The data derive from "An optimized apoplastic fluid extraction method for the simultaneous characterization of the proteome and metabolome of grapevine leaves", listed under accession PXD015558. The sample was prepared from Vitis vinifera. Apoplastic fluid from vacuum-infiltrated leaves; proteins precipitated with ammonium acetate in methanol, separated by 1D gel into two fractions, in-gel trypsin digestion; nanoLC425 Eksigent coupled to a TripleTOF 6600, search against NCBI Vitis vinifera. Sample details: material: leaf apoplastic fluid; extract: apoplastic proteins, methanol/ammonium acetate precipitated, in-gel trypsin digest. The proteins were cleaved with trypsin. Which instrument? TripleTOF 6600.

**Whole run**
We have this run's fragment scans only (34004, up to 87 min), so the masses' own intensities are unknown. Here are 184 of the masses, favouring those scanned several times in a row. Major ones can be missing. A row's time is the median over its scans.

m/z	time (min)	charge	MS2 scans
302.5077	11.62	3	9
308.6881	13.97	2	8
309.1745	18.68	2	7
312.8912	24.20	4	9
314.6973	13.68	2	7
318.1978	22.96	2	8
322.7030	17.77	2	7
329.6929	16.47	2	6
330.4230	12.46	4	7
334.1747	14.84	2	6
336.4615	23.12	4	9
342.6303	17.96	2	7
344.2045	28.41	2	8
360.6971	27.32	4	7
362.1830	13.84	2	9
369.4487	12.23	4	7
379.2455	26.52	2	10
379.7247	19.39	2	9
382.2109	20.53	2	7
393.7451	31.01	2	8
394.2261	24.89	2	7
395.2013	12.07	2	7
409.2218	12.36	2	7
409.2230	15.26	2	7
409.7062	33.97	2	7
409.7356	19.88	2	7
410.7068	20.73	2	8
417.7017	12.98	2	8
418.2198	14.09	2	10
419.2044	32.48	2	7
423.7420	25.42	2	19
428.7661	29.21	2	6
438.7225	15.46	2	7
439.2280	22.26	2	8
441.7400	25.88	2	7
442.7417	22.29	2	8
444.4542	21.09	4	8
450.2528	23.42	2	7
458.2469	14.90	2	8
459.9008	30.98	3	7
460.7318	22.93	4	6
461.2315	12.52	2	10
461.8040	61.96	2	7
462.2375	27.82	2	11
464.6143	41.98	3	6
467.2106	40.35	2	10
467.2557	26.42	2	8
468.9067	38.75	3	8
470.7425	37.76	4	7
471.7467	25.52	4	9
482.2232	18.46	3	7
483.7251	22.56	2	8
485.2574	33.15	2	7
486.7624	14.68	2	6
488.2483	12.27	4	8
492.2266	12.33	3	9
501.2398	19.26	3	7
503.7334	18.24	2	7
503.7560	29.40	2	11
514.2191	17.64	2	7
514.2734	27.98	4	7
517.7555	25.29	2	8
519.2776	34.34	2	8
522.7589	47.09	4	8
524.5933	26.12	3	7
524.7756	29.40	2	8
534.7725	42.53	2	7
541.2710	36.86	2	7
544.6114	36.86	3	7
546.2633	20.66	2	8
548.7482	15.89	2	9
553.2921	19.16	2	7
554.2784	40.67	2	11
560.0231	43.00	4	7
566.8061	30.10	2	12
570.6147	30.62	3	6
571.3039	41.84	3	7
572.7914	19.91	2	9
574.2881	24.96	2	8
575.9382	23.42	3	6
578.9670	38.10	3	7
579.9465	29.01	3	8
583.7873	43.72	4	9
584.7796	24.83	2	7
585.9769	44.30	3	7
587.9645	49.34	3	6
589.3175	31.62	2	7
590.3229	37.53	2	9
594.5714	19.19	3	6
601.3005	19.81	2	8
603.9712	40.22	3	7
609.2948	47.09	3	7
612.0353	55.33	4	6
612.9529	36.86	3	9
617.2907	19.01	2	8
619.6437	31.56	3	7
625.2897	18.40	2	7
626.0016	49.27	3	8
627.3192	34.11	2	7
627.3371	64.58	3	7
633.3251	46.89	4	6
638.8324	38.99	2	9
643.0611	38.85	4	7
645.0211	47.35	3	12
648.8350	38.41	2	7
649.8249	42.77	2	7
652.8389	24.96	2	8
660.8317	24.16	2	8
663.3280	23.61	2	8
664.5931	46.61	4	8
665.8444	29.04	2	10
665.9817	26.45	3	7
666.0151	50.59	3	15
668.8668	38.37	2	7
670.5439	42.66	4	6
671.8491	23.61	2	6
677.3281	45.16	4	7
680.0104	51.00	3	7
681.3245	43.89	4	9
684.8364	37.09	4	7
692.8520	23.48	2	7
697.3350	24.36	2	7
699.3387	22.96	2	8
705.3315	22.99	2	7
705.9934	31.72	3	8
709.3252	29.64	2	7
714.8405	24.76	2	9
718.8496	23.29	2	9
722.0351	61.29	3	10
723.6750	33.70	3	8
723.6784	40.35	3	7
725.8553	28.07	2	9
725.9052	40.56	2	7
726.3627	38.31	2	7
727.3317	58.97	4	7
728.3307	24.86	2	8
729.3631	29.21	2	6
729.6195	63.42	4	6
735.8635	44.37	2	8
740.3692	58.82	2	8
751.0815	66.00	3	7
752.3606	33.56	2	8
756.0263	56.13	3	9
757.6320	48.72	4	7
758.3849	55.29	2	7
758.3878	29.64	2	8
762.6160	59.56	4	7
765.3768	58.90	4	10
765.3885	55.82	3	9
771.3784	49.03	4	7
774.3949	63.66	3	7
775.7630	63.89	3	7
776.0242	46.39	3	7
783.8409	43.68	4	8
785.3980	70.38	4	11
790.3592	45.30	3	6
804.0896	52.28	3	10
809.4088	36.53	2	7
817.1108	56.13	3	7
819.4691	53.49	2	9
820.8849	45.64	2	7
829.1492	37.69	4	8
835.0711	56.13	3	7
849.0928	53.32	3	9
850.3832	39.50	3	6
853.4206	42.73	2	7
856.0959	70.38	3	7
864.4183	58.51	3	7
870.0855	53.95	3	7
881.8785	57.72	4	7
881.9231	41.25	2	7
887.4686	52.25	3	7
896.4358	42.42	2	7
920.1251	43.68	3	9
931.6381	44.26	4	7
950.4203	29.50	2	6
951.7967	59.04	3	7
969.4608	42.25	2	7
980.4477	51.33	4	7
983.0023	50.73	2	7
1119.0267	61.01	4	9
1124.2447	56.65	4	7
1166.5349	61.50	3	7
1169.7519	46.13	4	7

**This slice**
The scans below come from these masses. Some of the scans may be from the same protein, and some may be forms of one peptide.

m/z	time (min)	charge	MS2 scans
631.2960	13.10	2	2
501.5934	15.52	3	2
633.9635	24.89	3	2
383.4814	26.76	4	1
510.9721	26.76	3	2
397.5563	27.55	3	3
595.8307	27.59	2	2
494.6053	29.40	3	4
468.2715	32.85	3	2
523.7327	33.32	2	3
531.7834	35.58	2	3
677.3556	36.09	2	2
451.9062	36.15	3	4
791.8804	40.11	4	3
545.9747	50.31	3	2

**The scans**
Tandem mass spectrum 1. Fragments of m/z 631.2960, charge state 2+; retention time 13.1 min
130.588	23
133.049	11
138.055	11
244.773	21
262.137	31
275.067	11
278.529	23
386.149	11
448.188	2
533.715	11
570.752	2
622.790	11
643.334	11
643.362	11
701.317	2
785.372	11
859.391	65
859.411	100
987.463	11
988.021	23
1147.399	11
Peaks accounted for: 262.137 = y2 +DK, 448.188 = y4 +GE, 859.411 = y8, 701.317 = b6, 386.149 = b3-NH3, 622.790 = p-NH3^2+
Best match: NC(+57.02)KPNSLGEDK
Match probability: 0.90

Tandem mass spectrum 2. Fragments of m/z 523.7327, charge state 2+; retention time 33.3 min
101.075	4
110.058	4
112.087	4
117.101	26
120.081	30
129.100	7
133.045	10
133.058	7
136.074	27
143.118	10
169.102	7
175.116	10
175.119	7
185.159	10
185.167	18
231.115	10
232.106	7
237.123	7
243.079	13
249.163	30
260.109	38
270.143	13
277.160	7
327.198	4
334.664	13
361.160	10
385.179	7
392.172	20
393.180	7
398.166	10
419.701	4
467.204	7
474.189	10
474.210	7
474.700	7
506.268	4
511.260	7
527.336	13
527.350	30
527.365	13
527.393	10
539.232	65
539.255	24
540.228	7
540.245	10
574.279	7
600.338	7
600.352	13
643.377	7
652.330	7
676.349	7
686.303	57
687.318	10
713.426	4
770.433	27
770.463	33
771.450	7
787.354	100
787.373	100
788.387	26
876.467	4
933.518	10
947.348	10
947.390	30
Peaks accounted for: 175.119 = y1 +R, 392.172 = y3 +GC(+57.02), 539.232 = y4 +F, 686.303 = y5 +F, 787.354 = y6 +T, 947.390 = y7 +C(+57.02), 474.189 = y7^2+, 260.109 = b2 +VC(+57.02), 361.160 = b3 +T, 385.179 = y6-H2O^2+, 232.106 = a2, 112.087 = imm(R-NH3), 120.081 = imm(F), 133.045 = imm(C(cam)), 393.180 = y3 isotope, 540.228 = y4 isotope, 540.245 = y4 isotope, 687.318 = y5 isotope
Best match: VC(+57.02)TFFGC(+57.02)R
Match probability: 0.95

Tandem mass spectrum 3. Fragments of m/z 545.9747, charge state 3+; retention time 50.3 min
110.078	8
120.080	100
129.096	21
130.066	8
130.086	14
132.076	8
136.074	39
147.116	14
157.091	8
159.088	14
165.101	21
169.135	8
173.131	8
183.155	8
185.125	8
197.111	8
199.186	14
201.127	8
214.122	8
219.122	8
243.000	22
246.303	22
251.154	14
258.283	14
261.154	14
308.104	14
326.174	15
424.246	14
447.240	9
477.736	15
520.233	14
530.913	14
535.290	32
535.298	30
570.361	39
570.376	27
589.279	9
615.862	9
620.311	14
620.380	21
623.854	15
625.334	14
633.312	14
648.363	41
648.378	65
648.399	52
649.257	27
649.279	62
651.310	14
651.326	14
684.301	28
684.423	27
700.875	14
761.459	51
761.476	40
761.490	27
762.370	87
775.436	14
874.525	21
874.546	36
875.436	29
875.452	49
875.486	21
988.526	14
Peaks accounted for: 520.233 = y4, 649.279 = y5 +E, 762.370 = y6 +I, 875.452 = y7 +L, 988.526 = y8 +I, 251.154 = b2 +HL, 535.298 = b6, 648.378 = b7 +L, 761.459 = b8 +I, 874.546 = b9 +L, 620.380 = a7
Best match: HLGGIGLILIEDETR
Match probability: 0.99

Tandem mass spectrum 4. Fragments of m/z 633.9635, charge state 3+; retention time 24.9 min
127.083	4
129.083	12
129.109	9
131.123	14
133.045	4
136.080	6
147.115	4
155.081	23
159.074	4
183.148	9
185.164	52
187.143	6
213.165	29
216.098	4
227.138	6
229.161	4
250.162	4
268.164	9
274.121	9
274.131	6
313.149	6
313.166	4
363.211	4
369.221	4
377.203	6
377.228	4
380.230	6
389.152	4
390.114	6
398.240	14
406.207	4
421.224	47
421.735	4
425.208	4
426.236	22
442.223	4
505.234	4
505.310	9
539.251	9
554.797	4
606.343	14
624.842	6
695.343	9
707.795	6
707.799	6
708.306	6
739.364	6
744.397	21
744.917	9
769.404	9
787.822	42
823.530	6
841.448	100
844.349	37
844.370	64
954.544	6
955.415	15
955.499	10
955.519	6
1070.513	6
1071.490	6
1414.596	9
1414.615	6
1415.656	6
Peaks accounted for: 147.115 = y1 +K, 377.203 = y3 +TE, 505.310 = y4 +K, 606.343 = y5 +T, 769.404 = y6 +Y, 955.499 = y8 +GE, 1070.513 = y9 +D, 1414.596 = y12 +DND, 707.799 = y12^2+, 787.822 = y13^2+ +C(+57.02), 844.370 = y14^2+ +L, 213.165 = b2 +IV, 185.164 = a2, 389.152 = internal-LC(+57.02)D, 390.114 = internal-C(+57.02)DN, 133.045 = imm(C(cam)), 136.080 = imm(Y), 708.306 = y12^2+ isotope
Best match: IVLC(+57.02)DNDDGEYTKTEK
Match probability: 0.99

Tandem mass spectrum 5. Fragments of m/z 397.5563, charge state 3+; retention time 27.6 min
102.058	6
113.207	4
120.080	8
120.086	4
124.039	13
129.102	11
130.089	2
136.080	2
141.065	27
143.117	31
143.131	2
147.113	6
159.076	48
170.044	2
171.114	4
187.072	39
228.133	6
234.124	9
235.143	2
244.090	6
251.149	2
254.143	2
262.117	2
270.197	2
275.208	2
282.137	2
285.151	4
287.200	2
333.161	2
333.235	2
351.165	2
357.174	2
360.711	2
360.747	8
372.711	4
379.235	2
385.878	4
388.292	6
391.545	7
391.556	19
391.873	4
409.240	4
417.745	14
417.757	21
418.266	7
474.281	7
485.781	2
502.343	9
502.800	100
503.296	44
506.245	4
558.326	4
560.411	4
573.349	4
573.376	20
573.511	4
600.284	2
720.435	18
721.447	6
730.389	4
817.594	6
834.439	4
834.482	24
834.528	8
Peaks accounted for: 147.113 = y1 +K, 275.208 = y2 +K, 388.292 = y3 +I, 502.343 = y4 +N, 573.376 = y5 +A, 287.200 = y5^2+, 720.435 = y6 +F, 360.711 = y6^2+, 834.482 = y7 +N, 417.745 = y7^2+, 474.281 = y8^2+ +I, 502.800 = y9^2+ +G, 187.072 = b2 +GE, 244.090 = b3 +G, 357.174 = b4 +I, 129.102 = y1-H2O, 130.089 = y1-NH3, 409.240 = y7-NH3^2+, 558.326 = y10-H2O^2+, 600.284 = b6-H2O, 159.076 = a2, 391.556 = p-H2O^3+, 391.873 = p-NH3^3+, 143.117 = internal-GI-CO, 171.114 = internal-GI, 228.133 = internal-IN, 234.124 = internal-NF-CO, 262.117 = internal-NF, 285.151 = internal-GIN, 333.161 = internal-NFA, 120.080 = imm(F), 503.296 = y9^2+ isotope, 721.447 = y6 isotope
Best match: GEGINFANIKK
Match probability: 0.99

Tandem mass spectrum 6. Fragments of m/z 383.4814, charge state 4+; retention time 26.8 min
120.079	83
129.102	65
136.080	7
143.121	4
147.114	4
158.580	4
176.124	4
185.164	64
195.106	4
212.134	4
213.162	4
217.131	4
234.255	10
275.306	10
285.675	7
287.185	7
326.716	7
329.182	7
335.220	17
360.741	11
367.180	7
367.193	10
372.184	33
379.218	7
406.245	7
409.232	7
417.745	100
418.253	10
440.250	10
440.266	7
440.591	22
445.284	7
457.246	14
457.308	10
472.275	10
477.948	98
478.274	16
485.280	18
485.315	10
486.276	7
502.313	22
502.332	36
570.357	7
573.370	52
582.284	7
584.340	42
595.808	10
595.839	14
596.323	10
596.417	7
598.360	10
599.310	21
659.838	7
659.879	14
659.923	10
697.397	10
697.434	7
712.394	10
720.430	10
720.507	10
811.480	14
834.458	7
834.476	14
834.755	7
Compared with scan 5, the neutral mass is about 340.25 Da heavier. Shared peaks include that scan's y1, y4, y5, y6, y7 and y7^2+. Shifted by that mass: scan 5's b3 to 584.340 (b6 here), b4 to 697.434 (b7 here).
Peaks accounted for: 147.114 = y1 +K, 502.332 = y4 +NIK, 573.370 = y5 +A, 287.185 = y5^2+, 720.430 = y6 +F, 834.476 = y7 +N, 417.745 = y7^2+, 595.839 = y11^2+, 659.879 = y12^2+ +K, 440.250 = y12^3+, 477.948 = y13^3+ +I, 213.162 = b2 +VI, 584.340 = b6, 697.434 = b7 +I, 811.480 = b8 +N, 406.245 = b8^2+, 129.102 = y1-H2O, 485.315 = y4-NH3, 409.232 = y7-NH3^2+, 185.164 = a2, 379.218 = p-NH3^4+, 372.184 = internal-KGEG, 120.079 = imm(F), 418.253 = y7^2+ isotope
Best match: VIKGEGINFANIKK
Match probability: 0.99

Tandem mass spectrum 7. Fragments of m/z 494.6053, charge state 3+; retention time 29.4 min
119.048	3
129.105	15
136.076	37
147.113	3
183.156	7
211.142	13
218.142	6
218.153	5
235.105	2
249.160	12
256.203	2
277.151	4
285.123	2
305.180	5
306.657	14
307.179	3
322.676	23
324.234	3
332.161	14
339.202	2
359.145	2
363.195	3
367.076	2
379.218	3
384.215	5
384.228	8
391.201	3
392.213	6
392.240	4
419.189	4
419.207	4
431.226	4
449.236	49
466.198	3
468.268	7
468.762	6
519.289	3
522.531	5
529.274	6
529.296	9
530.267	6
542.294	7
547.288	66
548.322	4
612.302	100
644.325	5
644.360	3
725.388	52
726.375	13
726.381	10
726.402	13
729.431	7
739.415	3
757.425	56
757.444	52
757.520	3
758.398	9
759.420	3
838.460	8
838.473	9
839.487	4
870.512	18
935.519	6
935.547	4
Peaks accounted for: 147.113 = y1 +K, 218.153 = y2 +A, 305.180 = y3 +S, 392.213 = y4 +S, 449.236 = y5 +G, 612.302 = y6 +Y, 306.657 = y6^2+, 725.388 = y7 +I, 363.195 = y7^2+, 838.473 = y8 +L, 935.519 = y9 +P, 468.268 = y9^2+, 384.228 = b4, 547.288 = b5 +Y, 322.676 = b6^2+ +P, 757.425 = b7 +L, 379.218 = b7^2+, 870.512 = b8 +I, 129.105 = y1-H2O, 431.226 = y5-H2O, 529.274 = b5-H2O, 530.267 = b5-NH3, 739.415 = b7-H2O, 519.289 = a5, 729.431 = a7, 211.142 = internal-PL, 235.105 = internal-AY, 249.160 = internal-IY-CO, 277.151 = internal-IY, 324.234 = internal-PLI, 332.161 = internal-PAY, 419.189 = internal-SPAY, 542.294 = internal-PAYPL, 136.076 = imm(Y), 468.762 = y9^2+ isotope, 726.381 = y7 isotope, 726.402 = y7 isotope, 839.487 = y8 isotope
Best match: KSPAYPLIYGSSAK
Match probability: 0.99

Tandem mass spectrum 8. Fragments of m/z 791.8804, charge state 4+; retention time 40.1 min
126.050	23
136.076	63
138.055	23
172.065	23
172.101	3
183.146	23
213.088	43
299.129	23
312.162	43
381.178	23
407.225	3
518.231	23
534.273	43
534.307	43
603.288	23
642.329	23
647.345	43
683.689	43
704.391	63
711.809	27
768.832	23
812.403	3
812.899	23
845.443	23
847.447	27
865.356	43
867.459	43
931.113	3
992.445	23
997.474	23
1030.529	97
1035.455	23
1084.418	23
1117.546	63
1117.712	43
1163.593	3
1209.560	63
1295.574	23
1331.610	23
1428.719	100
Peaks accounted for: 534.273 = y6, 647.345 = y7 +L, 704.391 = y8 +G, 867.459 = y9 +Y, 1030.529 = y10 +Y, 1117.546 = y11 +S, 1331.610 = y13 +DV, 1428.719 = y14 +P, 865.356 = b8, 1035.455 = b10 +VA, 518.231 = b10^2+, 711.809 = b15^2+, 768.832 = b16^2+ +N, 603.288 = b12-H2O^2+, 213.088 = internal-PD, 136.076 = imm(Y)
Best match: DM(+15.99)IGHGTHVASTAAGNSLPDVSYYGLASGTAK
Match probability: 0.90

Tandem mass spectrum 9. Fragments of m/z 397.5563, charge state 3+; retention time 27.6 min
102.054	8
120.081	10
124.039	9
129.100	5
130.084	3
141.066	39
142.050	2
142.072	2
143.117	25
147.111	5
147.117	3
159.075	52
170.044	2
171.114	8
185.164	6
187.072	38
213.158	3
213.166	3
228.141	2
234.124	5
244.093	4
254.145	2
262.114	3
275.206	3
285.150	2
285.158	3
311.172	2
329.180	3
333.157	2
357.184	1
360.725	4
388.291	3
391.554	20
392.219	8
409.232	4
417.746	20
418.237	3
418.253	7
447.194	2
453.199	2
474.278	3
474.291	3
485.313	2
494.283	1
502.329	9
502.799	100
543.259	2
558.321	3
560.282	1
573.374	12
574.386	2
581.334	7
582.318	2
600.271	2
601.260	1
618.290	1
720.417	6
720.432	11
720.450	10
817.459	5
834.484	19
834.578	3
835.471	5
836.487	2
Same precursor as scan 5 and at about the same time. The peaks in common include scan 5's y2, y3, y5, y6, y7, y7^2+, y8^2+ and y9^2+.
Peaks accounted for: 147.111 = y1 +K, 275.206 = y2 +K, 388.291 = y3 +I, 502.329 = y4 +N, 573.374 = y5 +A, 720.432 = y6 +F, 360.725 = y6^2+, 834.484 = y7 +N, 417.746 = y7^2+, 474.291 = y8^2+ +I, 502.799 = y9^2+ +G, 187.072 = b2 +GE, 244.093 = b3 +G, 357.184 = b4 +I, 618.290 = b6 +NF, 129.100 = y1-H2O, 130.084 = y1-NH3, 485.313 = y4-NH3, 817.459 = y7-NH3, 409.232 = y7-NH3^2+, 494.283 = y9-NH3^2+, 558.321 = y10-H2O^2+, 600.271 = b6-H2O, 601.260 = b6-NH3, 159.075 = a2, 329.180 = a4, 391.554 = p-H2O^3+, 143.117 = internal-GI-CO, 171.114 = internal-GI, 234.124 = internal-NF-CO, 262.114 = internal-NF, 285.158 = internal-GIN, 333.157 = internal-NFA, 447.194 = internal-NFAN, 102.054 = imm(E), 120.081 = imm(F), 418.253 = y7^2+ isotope, 574.386 = y5 isotope
Best match: GEGINFANIKK
Match probability: 0.99

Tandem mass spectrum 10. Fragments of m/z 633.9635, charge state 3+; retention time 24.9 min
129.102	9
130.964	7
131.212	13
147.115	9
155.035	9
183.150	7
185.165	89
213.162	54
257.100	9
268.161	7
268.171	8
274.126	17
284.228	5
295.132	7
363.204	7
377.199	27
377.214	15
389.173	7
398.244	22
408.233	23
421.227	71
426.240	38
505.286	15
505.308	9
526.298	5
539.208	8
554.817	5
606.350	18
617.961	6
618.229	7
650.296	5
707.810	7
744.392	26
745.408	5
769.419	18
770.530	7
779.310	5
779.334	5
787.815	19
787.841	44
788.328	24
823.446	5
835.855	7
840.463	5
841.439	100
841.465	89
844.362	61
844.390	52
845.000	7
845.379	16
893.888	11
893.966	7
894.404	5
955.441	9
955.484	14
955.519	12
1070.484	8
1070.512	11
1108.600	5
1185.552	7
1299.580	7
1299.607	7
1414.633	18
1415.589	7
The same precursor as scan 4 and at about the same time. The peaks in common include that scan's y4, y5, y6, y8, y9, y12^2+, y13^2+ and y14^2+.
Peaks accounted for: 147.115 = y1 +K, 377.199 = y3 +TE, 505.308 = y4 +K, 606.350 = y5 +T, 769.419 = y6 +Y, 955.484 = y8 +GE, 1070.512 = y9 +D, 1185.552 = y10 +D, 1299.580 = y11 +N, 650.296 = y11^2+, 1414.633 = y12 +D, 707.810 = y12^2+, 787.815 = y13^2+ +C(+57.02), 844.362 = y14^2+ +L, 893.888 = y15^2+ +V, 213.162 = b2 +IV, 129.102 = y1-H2O, 779.310 = y13-NH3^2+, 835.855 = y14-NH3^2+, 185.165 = a2, 788.328 = y13^2+ isotope, 894.404 = y15^2+ isotope
Best match: IVLC(+57.02)DNDDGEYTKTEK
Match probability: 0.99

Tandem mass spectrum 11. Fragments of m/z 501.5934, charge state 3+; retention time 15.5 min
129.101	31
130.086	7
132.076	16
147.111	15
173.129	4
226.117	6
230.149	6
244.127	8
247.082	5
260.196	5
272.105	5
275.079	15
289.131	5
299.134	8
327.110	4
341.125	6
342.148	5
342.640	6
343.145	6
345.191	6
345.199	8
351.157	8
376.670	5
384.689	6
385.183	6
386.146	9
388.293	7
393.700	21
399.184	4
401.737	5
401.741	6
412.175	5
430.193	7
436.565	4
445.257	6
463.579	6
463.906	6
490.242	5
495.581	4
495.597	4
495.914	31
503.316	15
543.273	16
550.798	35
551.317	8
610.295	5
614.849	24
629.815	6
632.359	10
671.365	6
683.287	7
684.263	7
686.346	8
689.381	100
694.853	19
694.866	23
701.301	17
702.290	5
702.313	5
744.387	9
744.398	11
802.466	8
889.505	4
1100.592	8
Compared with scan 1, the neutral mass is about 241.18 Da heavier. Recurring here: scan 1's b6. Moved by the same mass: scan 1's y2 to 503.316 (y4 here), y4 to 689.381 (y6 here), y8 to 1100.592 (y10 here).
Peaks accounted for: 147.111 = y1 +K, 260.196 = y2 +I, 388.293 = y3 +K, 503.316 = y4 +D, 632.359 = y5 +E, 689.381 = y6 +G, 345.199 = y6^2+, 802.466 = y7 +L, 401.737 = y7^2+, 889.505 = y8 +S, 445.257 = y8^2+, 1100.592 = y10 +PN, 550.798 = y10^2+, 614.849 = y11^2+ +K, 694.866 = y12^2+ +C(+57.02), 463.579 = y12^3+, 275.079 = b2 +NC(+57.02), 701.301 = b6, 351.157 = b6^2+, 129.101 = y1-H2O, 130.086 = y1-NH3, 671.365 = y6-H2O, 686.346 = y12-NH3^2+, 386.146 = b3-NH3, 299.134 = b5-NH3^2+, 683.287 = b6-H2O, 684.263 = b6-NH3, 342.148 = b6-H2O^2+, 342.640 = b6-NH3^2+, 399.184 = b7-NH3^2+, 247.082 = a2, 495.581 = p-H2O^3+, 495.914 = p-NH3^3+, 244.127 = internal-DK, 289.131 = internal-C(+57.02)K, 430.193 = internal-GEDK, 463.906 = y12^3+ isotope, 702.313 = b6 isotope
Best match: NC(+57.02)KPNSLGEDKIK
Match probability: 0.99

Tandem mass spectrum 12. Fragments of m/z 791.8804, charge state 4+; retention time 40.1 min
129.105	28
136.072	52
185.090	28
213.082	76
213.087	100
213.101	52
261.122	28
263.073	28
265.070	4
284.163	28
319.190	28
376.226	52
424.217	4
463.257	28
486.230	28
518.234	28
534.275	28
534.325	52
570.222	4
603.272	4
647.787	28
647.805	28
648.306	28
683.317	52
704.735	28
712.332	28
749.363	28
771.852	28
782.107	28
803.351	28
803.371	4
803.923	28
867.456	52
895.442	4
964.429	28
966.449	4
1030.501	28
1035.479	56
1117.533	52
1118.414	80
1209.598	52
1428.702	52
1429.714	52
Same precursor as scan 8 and at about the same time. Recurring here: that scan's b10^2+, y6, y9, y11 and y14.
Peaks accounted for: 319.190 = y3 +TAK, 376.226 = y4 +G, 463.257 = y5 +S, 534.275 = y6 +A, 867.456 = y9 +YGL, 1030.501 = y10 +Y, 1117.533 = y11 +S, 1428.702 = y14 +PDV, 263.073 = b2 +DM(+15.99), 570.222 = b5 +IGH, 964.429 = b9, 1035.479 = b10 +A, 518.234 = b10^2+, 647.787 = b13^2+ +STA, 683.317 = b14^2+ +A, 712.332 = b22^3+, 129.105 = y1-H2O, 603.272 = b12-H2O^2+, 803.351 = b17-H2O^2+, 966.449 = b20-NH3^2+, 185.090 = internal-PD-CO, 213.087 = internal-PD, 261.122 = internal-M(+15.99)I, 1429.714 = y14 isotope
Best match: DM(+15.99)IGHGTHVASTAAGNSLPDVSYYGLASGTAK
Match probability: 0.90

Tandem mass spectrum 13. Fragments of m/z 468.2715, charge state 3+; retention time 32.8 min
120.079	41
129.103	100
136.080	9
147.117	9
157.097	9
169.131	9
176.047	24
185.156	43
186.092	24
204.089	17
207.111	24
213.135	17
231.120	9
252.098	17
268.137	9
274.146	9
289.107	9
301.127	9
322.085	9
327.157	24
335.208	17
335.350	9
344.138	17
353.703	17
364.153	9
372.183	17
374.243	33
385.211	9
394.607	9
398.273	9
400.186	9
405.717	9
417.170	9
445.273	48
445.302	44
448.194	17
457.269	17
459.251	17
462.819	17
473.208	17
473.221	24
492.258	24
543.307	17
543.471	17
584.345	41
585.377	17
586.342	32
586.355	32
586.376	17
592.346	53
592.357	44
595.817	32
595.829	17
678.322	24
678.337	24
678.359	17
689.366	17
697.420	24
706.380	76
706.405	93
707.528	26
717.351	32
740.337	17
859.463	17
Relative to scan 6, this peptide measures about 128.10 Da lighter. The peaks in common include that scan's b6, b7 and y1. Shifted by that mass, divided by the ion's charge: scan 6's y5 to 445.273 (y4 here), y7 to 706.380 (y6 here), y7^2+ to 353.703 (y6^2+ here), y12^2+ to 595.829 (y11^2+ here).
Peaks accounted for: 147.117 = y1 +K, 374.243 = y3 +NI, 445.273 = y4 +A, 592.346 = y5 +F, 706.380 = y6 +N, 353.703 = y6^2+, 595.829 = y11^2+, 398.273 = b4, 584.345 = b6 +EG, 697.420 = b7 +I, 129.103 = y1-H2O, 689.366 = y6-NH3, 859.463 = y8-NH3, 372.183 = internal-KGEG, 120.079 = imm(F)
Best match: VIKGEGINFANIK
Match probability: 0.95

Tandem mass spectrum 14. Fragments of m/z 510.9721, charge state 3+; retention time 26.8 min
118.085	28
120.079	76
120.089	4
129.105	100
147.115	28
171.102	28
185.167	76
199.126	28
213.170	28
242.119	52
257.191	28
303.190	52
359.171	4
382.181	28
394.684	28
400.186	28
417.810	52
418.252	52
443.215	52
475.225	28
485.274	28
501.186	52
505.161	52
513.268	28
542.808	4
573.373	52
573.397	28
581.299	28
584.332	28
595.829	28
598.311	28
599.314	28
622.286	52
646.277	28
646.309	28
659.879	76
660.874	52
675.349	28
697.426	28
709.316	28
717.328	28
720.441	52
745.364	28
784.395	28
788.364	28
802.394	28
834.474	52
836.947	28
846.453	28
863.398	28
Same neutral mass as scan 6, in a different charge state and at about the same time. The peaks in common include that scan's b7, y1, y5, y6, y7, y11^2+ and y12^2+.
Peaks accounted for: 147.115 = y1 +K, 573.373 = y5, 720.441 = y6 +F, 834.474 = y7 +N, 595.829 = y11^2+, 659.879 = y12^2+ +K, 697.426 = b7, 129.105 = y1-H2O, 185.167 = a2, 120.079 = imm(F)
Best match: VIKGEGINFANIKK
Match probability: 0.99

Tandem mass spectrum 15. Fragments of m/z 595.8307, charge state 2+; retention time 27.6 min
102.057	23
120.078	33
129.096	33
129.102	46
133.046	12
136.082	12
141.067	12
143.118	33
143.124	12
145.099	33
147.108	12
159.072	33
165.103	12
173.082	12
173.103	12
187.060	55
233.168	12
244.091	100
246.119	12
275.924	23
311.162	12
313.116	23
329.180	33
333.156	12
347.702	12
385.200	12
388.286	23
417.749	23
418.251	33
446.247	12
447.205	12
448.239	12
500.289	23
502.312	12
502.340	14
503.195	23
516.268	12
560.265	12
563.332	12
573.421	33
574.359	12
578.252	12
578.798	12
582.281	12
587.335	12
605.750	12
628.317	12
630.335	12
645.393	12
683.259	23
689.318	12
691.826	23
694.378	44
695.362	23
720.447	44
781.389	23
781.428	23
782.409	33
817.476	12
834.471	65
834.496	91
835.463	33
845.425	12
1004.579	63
Same neutral mass as scan 5, in a different charge state and at about the same time. Shared peaks include scan 5's b3, y1, y3, y4, y6, y7 and y7^2+.
Peaks accounted for: 147.108 = y1 +K, 388.286 = y3 +IK, 502.340 = y4 +N, 720.447 = y6 +FA, 834.471 = y7 +N, 417.749 = y7^2+, 1004.579 = y9 +GI, 244.091 = b3 +GEG, 689.318 = b7, 129.102 = y1-H2O, 817.476 = y7-NH3, 159.072 = a2, 333.156 = internal-NFA, 102.057 = imm(E), 120.078 = imm(F), 835.463 = y7 isotope
Best match: GEGINFANIKK
Match probability: 0.99

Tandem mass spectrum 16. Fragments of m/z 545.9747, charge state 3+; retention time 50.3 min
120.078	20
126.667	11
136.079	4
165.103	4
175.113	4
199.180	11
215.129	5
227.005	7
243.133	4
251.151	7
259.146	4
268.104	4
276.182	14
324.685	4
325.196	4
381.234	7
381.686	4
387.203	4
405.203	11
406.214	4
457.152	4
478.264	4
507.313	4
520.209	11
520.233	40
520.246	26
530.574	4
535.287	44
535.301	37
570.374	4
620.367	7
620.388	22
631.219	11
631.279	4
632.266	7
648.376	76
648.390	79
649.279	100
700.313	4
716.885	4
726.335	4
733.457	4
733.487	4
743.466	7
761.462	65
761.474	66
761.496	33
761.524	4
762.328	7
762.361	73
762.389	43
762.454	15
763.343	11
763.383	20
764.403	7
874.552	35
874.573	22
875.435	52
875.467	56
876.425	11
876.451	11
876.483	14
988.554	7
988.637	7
The same precursor as scan 3 and at about the same time. The peaks in common include scan 3's b6, b7, b8, b9, y4, y5, y6 and y7.
Peaks accounted for: 175.113 = y1 +R, 405.203 = y3 +ET, 520.233 = y4 +D, 649.279 = y5 +E, 762.361 = y6 +I, 381.686 = y6^2+, 875.435 = y7 +L, 988.554 = y8 +I, 251.151 = b2 +HL, 478.264 = b5 +GGI, 535.301 = b6 +G, 648.376 = b7 +L, 324.685 = b7^2+, 761.462 = b8 +I, 381.234 = b8^2+, 874.552 = b9 +L, 259.146 = y2-NH3, 387.203 = y3-H2O, 631.279 = y5-H2O, 632.266 = y5-NH3, 743.466 = b8-H2O, 620.388 = a7, 733.457 = a8, 243.133 = internal-IE, 406.214 = y3 isotope, 876.425 = y7 isotope, 876.451 = y7 isotope
Best match: HLGGIGLILIEDETR
Match probability: 0.99

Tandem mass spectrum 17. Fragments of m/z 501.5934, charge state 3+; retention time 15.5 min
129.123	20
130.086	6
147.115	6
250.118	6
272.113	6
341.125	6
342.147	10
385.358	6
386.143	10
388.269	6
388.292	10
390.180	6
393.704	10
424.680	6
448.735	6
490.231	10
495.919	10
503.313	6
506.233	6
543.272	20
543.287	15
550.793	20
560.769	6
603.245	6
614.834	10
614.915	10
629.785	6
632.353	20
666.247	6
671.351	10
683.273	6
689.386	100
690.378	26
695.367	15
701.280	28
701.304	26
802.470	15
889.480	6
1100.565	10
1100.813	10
The same precursor as scan 11 and at about the same time. The peaks in common include scan 11's y1, y3, y4, y5, y6, y7, y10^2+ and y11^2+.
Peaks accounted for: 147.115 = y1 +K, 388.292 = y3 +KI, 503.313 = y4 +D, 632.353 = y5 +E, 689.386 = y6 +G, 802.470 = y7 +L, 889.480 = y8 +S, 1100.565 = y10 +PN, 550.793 = y10^2+, 614.834 = y11^2+ +K, 701.304 = b6, 130.086 = y1-NH3, 671.351 = y6-H2O, 386.143 = b3-NH3, 683.273 = b6-H2O, 342.147 = b6-H2O^2+, 495.919 = p-NH3^3+, 690.378 = y6 isotope
Best match: NC(+57.02)KPNSLGEDKIK
Match probability: 0.99

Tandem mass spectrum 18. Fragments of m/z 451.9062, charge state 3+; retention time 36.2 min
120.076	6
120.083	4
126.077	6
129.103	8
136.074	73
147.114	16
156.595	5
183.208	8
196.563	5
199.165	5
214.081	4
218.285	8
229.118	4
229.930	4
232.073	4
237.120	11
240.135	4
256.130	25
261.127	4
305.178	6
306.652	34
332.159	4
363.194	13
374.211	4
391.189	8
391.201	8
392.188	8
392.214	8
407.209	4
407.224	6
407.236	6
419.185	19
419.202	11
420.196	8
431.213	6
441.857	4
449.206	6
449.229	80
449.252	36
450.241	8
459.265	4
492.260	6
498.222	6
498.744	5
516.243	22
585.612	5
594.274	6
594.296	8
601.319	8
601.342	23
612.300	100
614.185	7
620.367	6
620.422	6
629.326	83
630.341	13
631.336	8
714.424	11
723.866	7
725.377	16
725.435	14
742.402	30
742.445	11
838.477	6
Against scan 7, this peptide measures about 128.10 Da lighter. Recurring here: scan 7's y3, y4, y5, y6, y6^2+, y7, y7^2+ and y8. Shifted by that mass: scan 7's b4 to 256.130 (b3 here), b5 to 419.185 (b4 here), b7 to 629.326 (b6 here), b8 to 742.402 (b7 here).
Peaks accounted for: 147.114 = y1 +K, 305.178 = y3 +SA, 392.214 = y4 +S, 449.229 = y5 +G, 612.300 = y6 +Y, 306.652 = y6^2+, 725.377 = y7 +I, 363.194 = y7^2+, 838.477 = y8 +L, 256.130 = b3 +SPA, 419.185 = b4 +Y, 516.243 = b5 +P, 629.326 = b6 +L, 742.402 = b7 +I, 129.103 = y1-H2O, 374.211 = y4-H2O, 431.213 = y5-H2O, 594.296 = y6-H2O, 459.265 = y9-H2O^2+, 498.222 = b5-H2O, 391.201 = a4, 714.424 = a7, 261.127 = internal-YP, 332.159 = internal-PAY, 631.336 = internal-PLIYGS, 136.074 = imm(Y), 420.196 = b4 isotope
Best match: SPAYPLIYGSSAK
Match probability: 0.99

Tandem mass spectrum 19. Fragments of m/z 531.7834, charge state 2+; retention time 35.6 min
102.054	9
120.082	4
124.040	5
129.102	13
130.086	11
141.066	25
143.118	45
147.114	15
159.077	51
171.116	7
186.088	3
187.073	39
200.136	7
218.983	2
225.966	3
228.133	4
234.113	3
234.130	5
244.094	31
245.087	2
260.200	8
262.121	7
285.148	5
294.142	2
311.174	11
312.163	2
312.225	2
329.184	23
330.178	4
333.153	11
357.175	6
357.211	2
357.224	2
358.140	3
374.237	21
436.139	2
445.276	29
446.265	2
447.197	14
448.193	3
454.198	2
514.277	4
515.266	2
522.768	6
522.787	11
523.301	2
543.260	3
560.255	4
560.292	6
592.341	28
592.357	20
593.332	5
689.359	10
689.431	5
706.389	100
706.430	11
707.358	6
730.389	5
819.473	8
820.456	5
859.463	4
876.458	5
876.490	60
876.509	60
Relative to scan 15, this peptide measures about 128.09 Da lighter. Shared peaks include scan 15's b3. Moved by the same mass: scan 15's y4 to 374.237 (y3 here), y6 to 592.341 (y5 here), y7 to 706.389 (y6 here), y9 to 876.490 (y8 here).
Peaks accounted for: 147.114 = y1 +K, 260.200 = y2 +I, 374.237 = y3 +N, 445.276 = y4 +A, 592.341 = y5 +F, 706.389 = y6 +N, 819.473 = y7 +I, 876.490 = y8 +G, 187.073 = b2 +GE, 244.094 = b3 +G, 357.175 = b4 +I, 129.102 = y1-H2O, 130.086 = y1-NH3, 357.211 = y3-NH3, 689.359 = y6-NH3, 859.463 = y8-NH3, 454.198 = b5-NH3, 159.077 = a2, 329.184 = a4, 522.768 = p-H2O^2+, 143.118 = internal-GI-CO, 171.116 = internal-GI, 186.088 = internal-AN, 200.136 = internal-IN-CO, 228.133 = internal-IN, 262.121 = internal-NF, 333.153 = internal-NFA, 447.197 = internal-NFAN, 102.054 = imm(E), 120.082 = imm(F), 448.193 = internal-NFAN isotope
Best match: GEGINFANIK
Match probability: 0.99

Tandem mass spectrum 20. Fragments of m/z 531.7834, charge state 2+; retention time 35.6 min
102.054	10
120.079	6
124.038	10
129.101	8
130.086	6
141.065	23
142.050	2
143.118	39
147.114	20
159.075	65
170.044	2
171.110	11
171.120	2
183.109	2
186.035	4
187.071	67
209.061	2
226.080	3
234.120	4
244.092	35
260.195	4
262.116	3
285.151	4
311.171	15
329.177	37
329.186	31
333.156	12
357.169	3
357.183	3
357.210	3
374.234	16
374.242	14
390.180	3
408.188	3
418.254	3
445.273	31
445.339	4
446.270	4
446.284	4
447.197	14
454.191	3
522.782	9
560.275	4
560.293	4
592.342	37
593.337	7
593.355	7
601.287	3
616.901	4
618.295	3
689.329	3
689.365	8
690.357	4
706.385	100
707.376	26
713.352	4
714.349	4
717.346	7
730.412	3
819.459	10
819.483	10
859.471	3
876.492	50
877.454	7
The same precursor as scan 19 and at about the same time. Shared peaks include scan 19's y1, y2, y3, y4, y5, y6, y7 and y8.
Peaks accounted for: 147.114 = y1 +K, 260.195 = y2 +I, 374.242 = y3 +N, 445.273 = y4 +A, 592.342 = y5 +F, 706.385 = y6 +N, 819.483 = y7 +I, 876.492 = y8 +G, 187.071 = b2 +GE, 244.092 = b3 +G, 357.183 = b4 +I, 618.295 = b6 +NF, 689.329 = b7 +A, 129.101 = y1-H2O, 130.086 = y1-NH3, 357.210 = y3-NH3, 689.365 = y6-NH3, 859.471 = y8-NH3, 226.080 = b3-H2O, 454.191 = b5-NH3, 159.075 = a2, 329.177 = a4, 522.782 = p-H2O^2+, 143.118 = internal-GI-CO, 171.110 = internal-GI, 234.120 = internal-NF-CO, 262.116 = internal-NF, 285.151 = internal-GIN, 333.156 = internal-NFA, 447.197 = internal-NFAN, 102.054 = imm(E), 120.079 = imm(F), 446.270 = y4 isotope, 446.284 = y4 isotope, 593.337 = y5 isotope, 593.355 = y5 isotope, 690.357 = y6-NH3 isotope
Best match: GEGINFANIK
Match probability: 0.99

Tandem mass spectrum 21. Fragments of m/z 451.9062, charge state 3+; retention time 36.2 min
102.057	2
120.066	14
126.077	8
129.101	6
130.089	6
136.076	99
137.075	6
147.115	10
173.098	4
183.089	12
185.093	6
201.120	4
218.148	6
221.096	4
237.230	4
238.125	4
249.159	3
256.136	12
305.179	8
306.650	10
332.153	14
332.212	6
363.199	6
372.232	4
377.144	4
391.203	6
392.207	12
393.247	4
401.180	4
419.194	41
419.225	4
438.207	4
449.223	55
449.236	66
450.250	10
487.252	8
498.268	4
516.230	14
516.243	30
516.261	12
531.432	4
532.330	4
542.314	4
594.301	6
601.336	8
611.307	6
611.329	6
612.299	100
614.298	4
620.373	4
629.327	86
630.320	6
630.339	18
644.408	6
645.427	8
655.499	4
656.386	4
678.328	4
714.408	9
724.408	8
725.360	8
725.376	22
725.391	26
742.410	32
Same precursor as scan 18 and at about the same time. Shared peaks include scan 18's y1, y3, y4, y5, y6, y6^2+, y7 and y7^2+.
Peaks accounted for: 147.115 = y1 +K, 218.148 = y2 +A, 305.179 = y3 +S, 392.207 = y4 +S, 449.236 = y5 +G, 612.299 = y6 +Y, 306.650 = y6^2+, 725.376 = y7 +I, 363.199 = y7^2+, 185.093 = b2 +SP, 256.136 = b3 +A, 419.194 = b4 +Y, 516.243 = b5 +P, 629.327 = b6 +L, 742.410 = b7 +I, 129.101 = y1-H2O, 130.089 = y1-NH3, 201.120 = y2-NH3, 594.301 = y6-H2O, 238.125 = b3-H2O, 401.180 = b4-H2O, 611.329 = b6-H2O, 724.408 = b7-H2O, 391.203 = a4, 601.336 = a6, 714.408 = a7, 136.076 = imm(Y), 630.320 = b6 isotope, 630.339 = b6 isotope
Best match: SPAYPLIYGSSAK
Match probability: 0.99

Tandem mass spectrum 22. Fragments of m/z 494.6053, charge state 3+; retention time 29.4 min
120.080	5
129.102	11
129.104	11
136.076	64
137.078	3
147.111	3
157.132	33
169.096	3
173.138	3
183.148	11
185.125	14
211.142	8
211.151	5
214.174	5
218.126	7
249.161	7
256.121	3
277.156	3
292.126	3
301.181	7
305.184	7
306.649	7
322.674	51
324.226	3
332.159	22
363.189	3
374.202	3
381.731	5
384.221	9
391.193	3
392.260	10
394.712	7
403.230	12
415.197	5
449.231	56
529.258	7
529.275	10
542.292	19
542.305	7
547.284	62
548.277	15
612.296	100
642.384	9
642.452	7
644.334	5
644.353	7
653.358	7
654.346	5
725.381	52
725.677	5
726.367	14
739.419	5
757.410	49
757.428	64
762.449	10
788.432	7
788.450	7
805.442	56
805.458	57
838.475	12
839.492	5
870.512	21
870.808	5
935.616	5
Same precursor as scan 7 and at about the same time. Shared peaks include scan 7's y1, y3, y5, y6, y6^2+, y7, y7^2+ and y8.
Peaks accounted for: 147.111 = y1 +K, 305.184 = y3 +SA, 449.231 = y5 +GS, 612.296 = y6 +Y, 306.649 = y6^2+, 725.381 = y7 +I, 363.189 = y7^2+, 838.475 = y8 +L, 384.221 = b4, 547.284 = b5 +Y, 644.334 = b6 +P, 322.674 = b6^2+, 757.428 = b7 +L, 870.512 = b8 +I, 129.102 = y1-H2O, 374.202 = y4-H2O, 529.275 = b5-H2O, 739.419 = b7-H2O, 169.096 = internal-PA, 183.148 = internal-PL-CO, 211.142 = internal-PL, 249.161 = internal-IY-CO, 277.156 = internal-IY, 324.226 = internal-PLI, 332.159 = internal-PAY, 542.292 = internal-PAYPL, 136.076 = imm(Y), 137.078 = imm(Y) isotope, 839.492 = y8 isotope
Best match: KSPAYPLIYGSSAK
Match probability: 0.99

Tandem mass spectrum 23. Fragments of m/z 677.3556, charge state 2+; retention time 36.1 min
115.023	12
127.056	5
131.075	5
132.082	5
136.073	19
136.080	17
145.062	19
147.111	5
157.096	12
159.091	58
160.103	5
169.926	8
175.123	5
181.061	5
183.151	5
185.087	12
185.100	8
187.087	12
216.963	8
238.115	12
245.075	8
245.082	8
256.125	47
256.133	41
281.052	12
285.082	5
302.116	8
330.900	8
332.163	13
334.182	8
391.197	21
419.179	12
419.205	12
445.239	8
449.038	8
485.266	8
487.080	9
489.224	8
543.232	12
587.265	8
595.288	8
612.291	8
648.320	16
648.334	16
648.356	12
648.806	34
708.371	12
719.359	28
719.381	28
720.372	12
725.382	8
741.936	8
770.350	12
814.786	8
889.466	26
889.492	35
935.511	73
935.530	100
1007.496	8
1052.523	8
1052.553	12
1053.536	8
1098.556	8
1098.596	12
The same neutral mass as scan 18, in a different charge state and at about the same time. Shared peaks include scan 18's b3, y1, y6 and y7.
Peaks accounted for: 147.111 = y1 +K, 612.291 = y6, 725.382 = y7 +I, 935.511 = y9 +PL, 1098.596 = y10 +Y, 185.087 = b2 +SP, 256.133 = b3 +A, 419.205 = b4 +Y, 595.288 = y6-NH3, 708.371 = y7-NH3, 238.115 = b3-H2O, 157.096 = a2, 391.197 = a4, 332.163 = internal-PAY, 445.239 = internal-AYPL, 136.073 = imm(Y)
Best match: SPAYPLIYGSSAK
Match probability: 0.99

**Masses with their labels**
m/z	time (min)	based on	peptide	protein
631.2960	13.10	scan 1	NC(+57.02)KPNSLGEDK	CO(2)-response secreted protease (A0ABY9DTG7)
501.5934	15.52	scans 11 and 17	NC(+57.02)KPNSLGEDKIK	CO(2)-response secreted protease (A0ABY9DTG7)
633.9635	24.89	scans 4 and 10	IVLC(+57.02)DNDDGEYTKTEK	a variant or close relative of CO(2)-response secreted protease (A0ABY9DTG7)
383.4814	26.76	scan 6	VIKGEGINFANIKK	CO(2)-response secreted protease (A0ABY9DTG7)
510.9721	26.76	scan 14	VIKGEGINFANIKK	CO(2)-response secreted protease (A0ABY9DTG7)
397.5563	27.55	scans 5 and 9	GEGINFANIKK	CO(2)-response secreted protease (A0ABY9DTG7)
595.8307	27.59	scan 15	GEGINFANIKK	CO(2)-response secreted protease (A0ABY9DTG7)
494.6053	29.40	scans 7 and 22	KSPAYPLIYGSSAK	CO(2)-response secreted protease (A0ABY9DTG7)
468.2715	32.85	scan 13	VIKGEGINFANIK	CO(2)-response secreted protease (A0ABY9DTG7)
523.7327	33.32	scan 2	VC(+57.02)TFFGC(+57.02)R	CO(2)-response secreted protease (A0ABY9DTG7)
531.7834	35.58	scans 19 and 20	GEGINFANIK	CO(2)-response secreted protease (A0ABY9DTG7)
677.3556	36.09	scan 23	SPAYPLIYGSSAK	CO(2)-response secreted protease (A0ABY9DTG7)
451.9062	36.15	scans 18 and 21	SPAYPLIYGSSAK	CO(2)-response secreted protease (A0ABY9DTG7)
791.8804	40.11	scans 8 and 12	DM(+15.99)IGHGTHVASTAAGNSLPDVSYYGLASGTAK	CO(2)-response secreted protease (A0ABY9DTG7)
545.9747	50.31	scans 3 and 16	HLGGIGLILIEDETR	a variant or close relative of CO(2)-response secreted protease (A0ABY9DTG7)

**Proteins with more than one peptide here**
- Scans 1, 2, 3, 4, 5, 6, 7, 8, 9, 10, 11, 12, 13, 14, 15, 16, 17, 18, 19, 20, 21, 22 and 23: 12 peptides of CO(2)-response secreted protease (VitviT2T_027926, A0ABY9DTG7) or of its close relatives.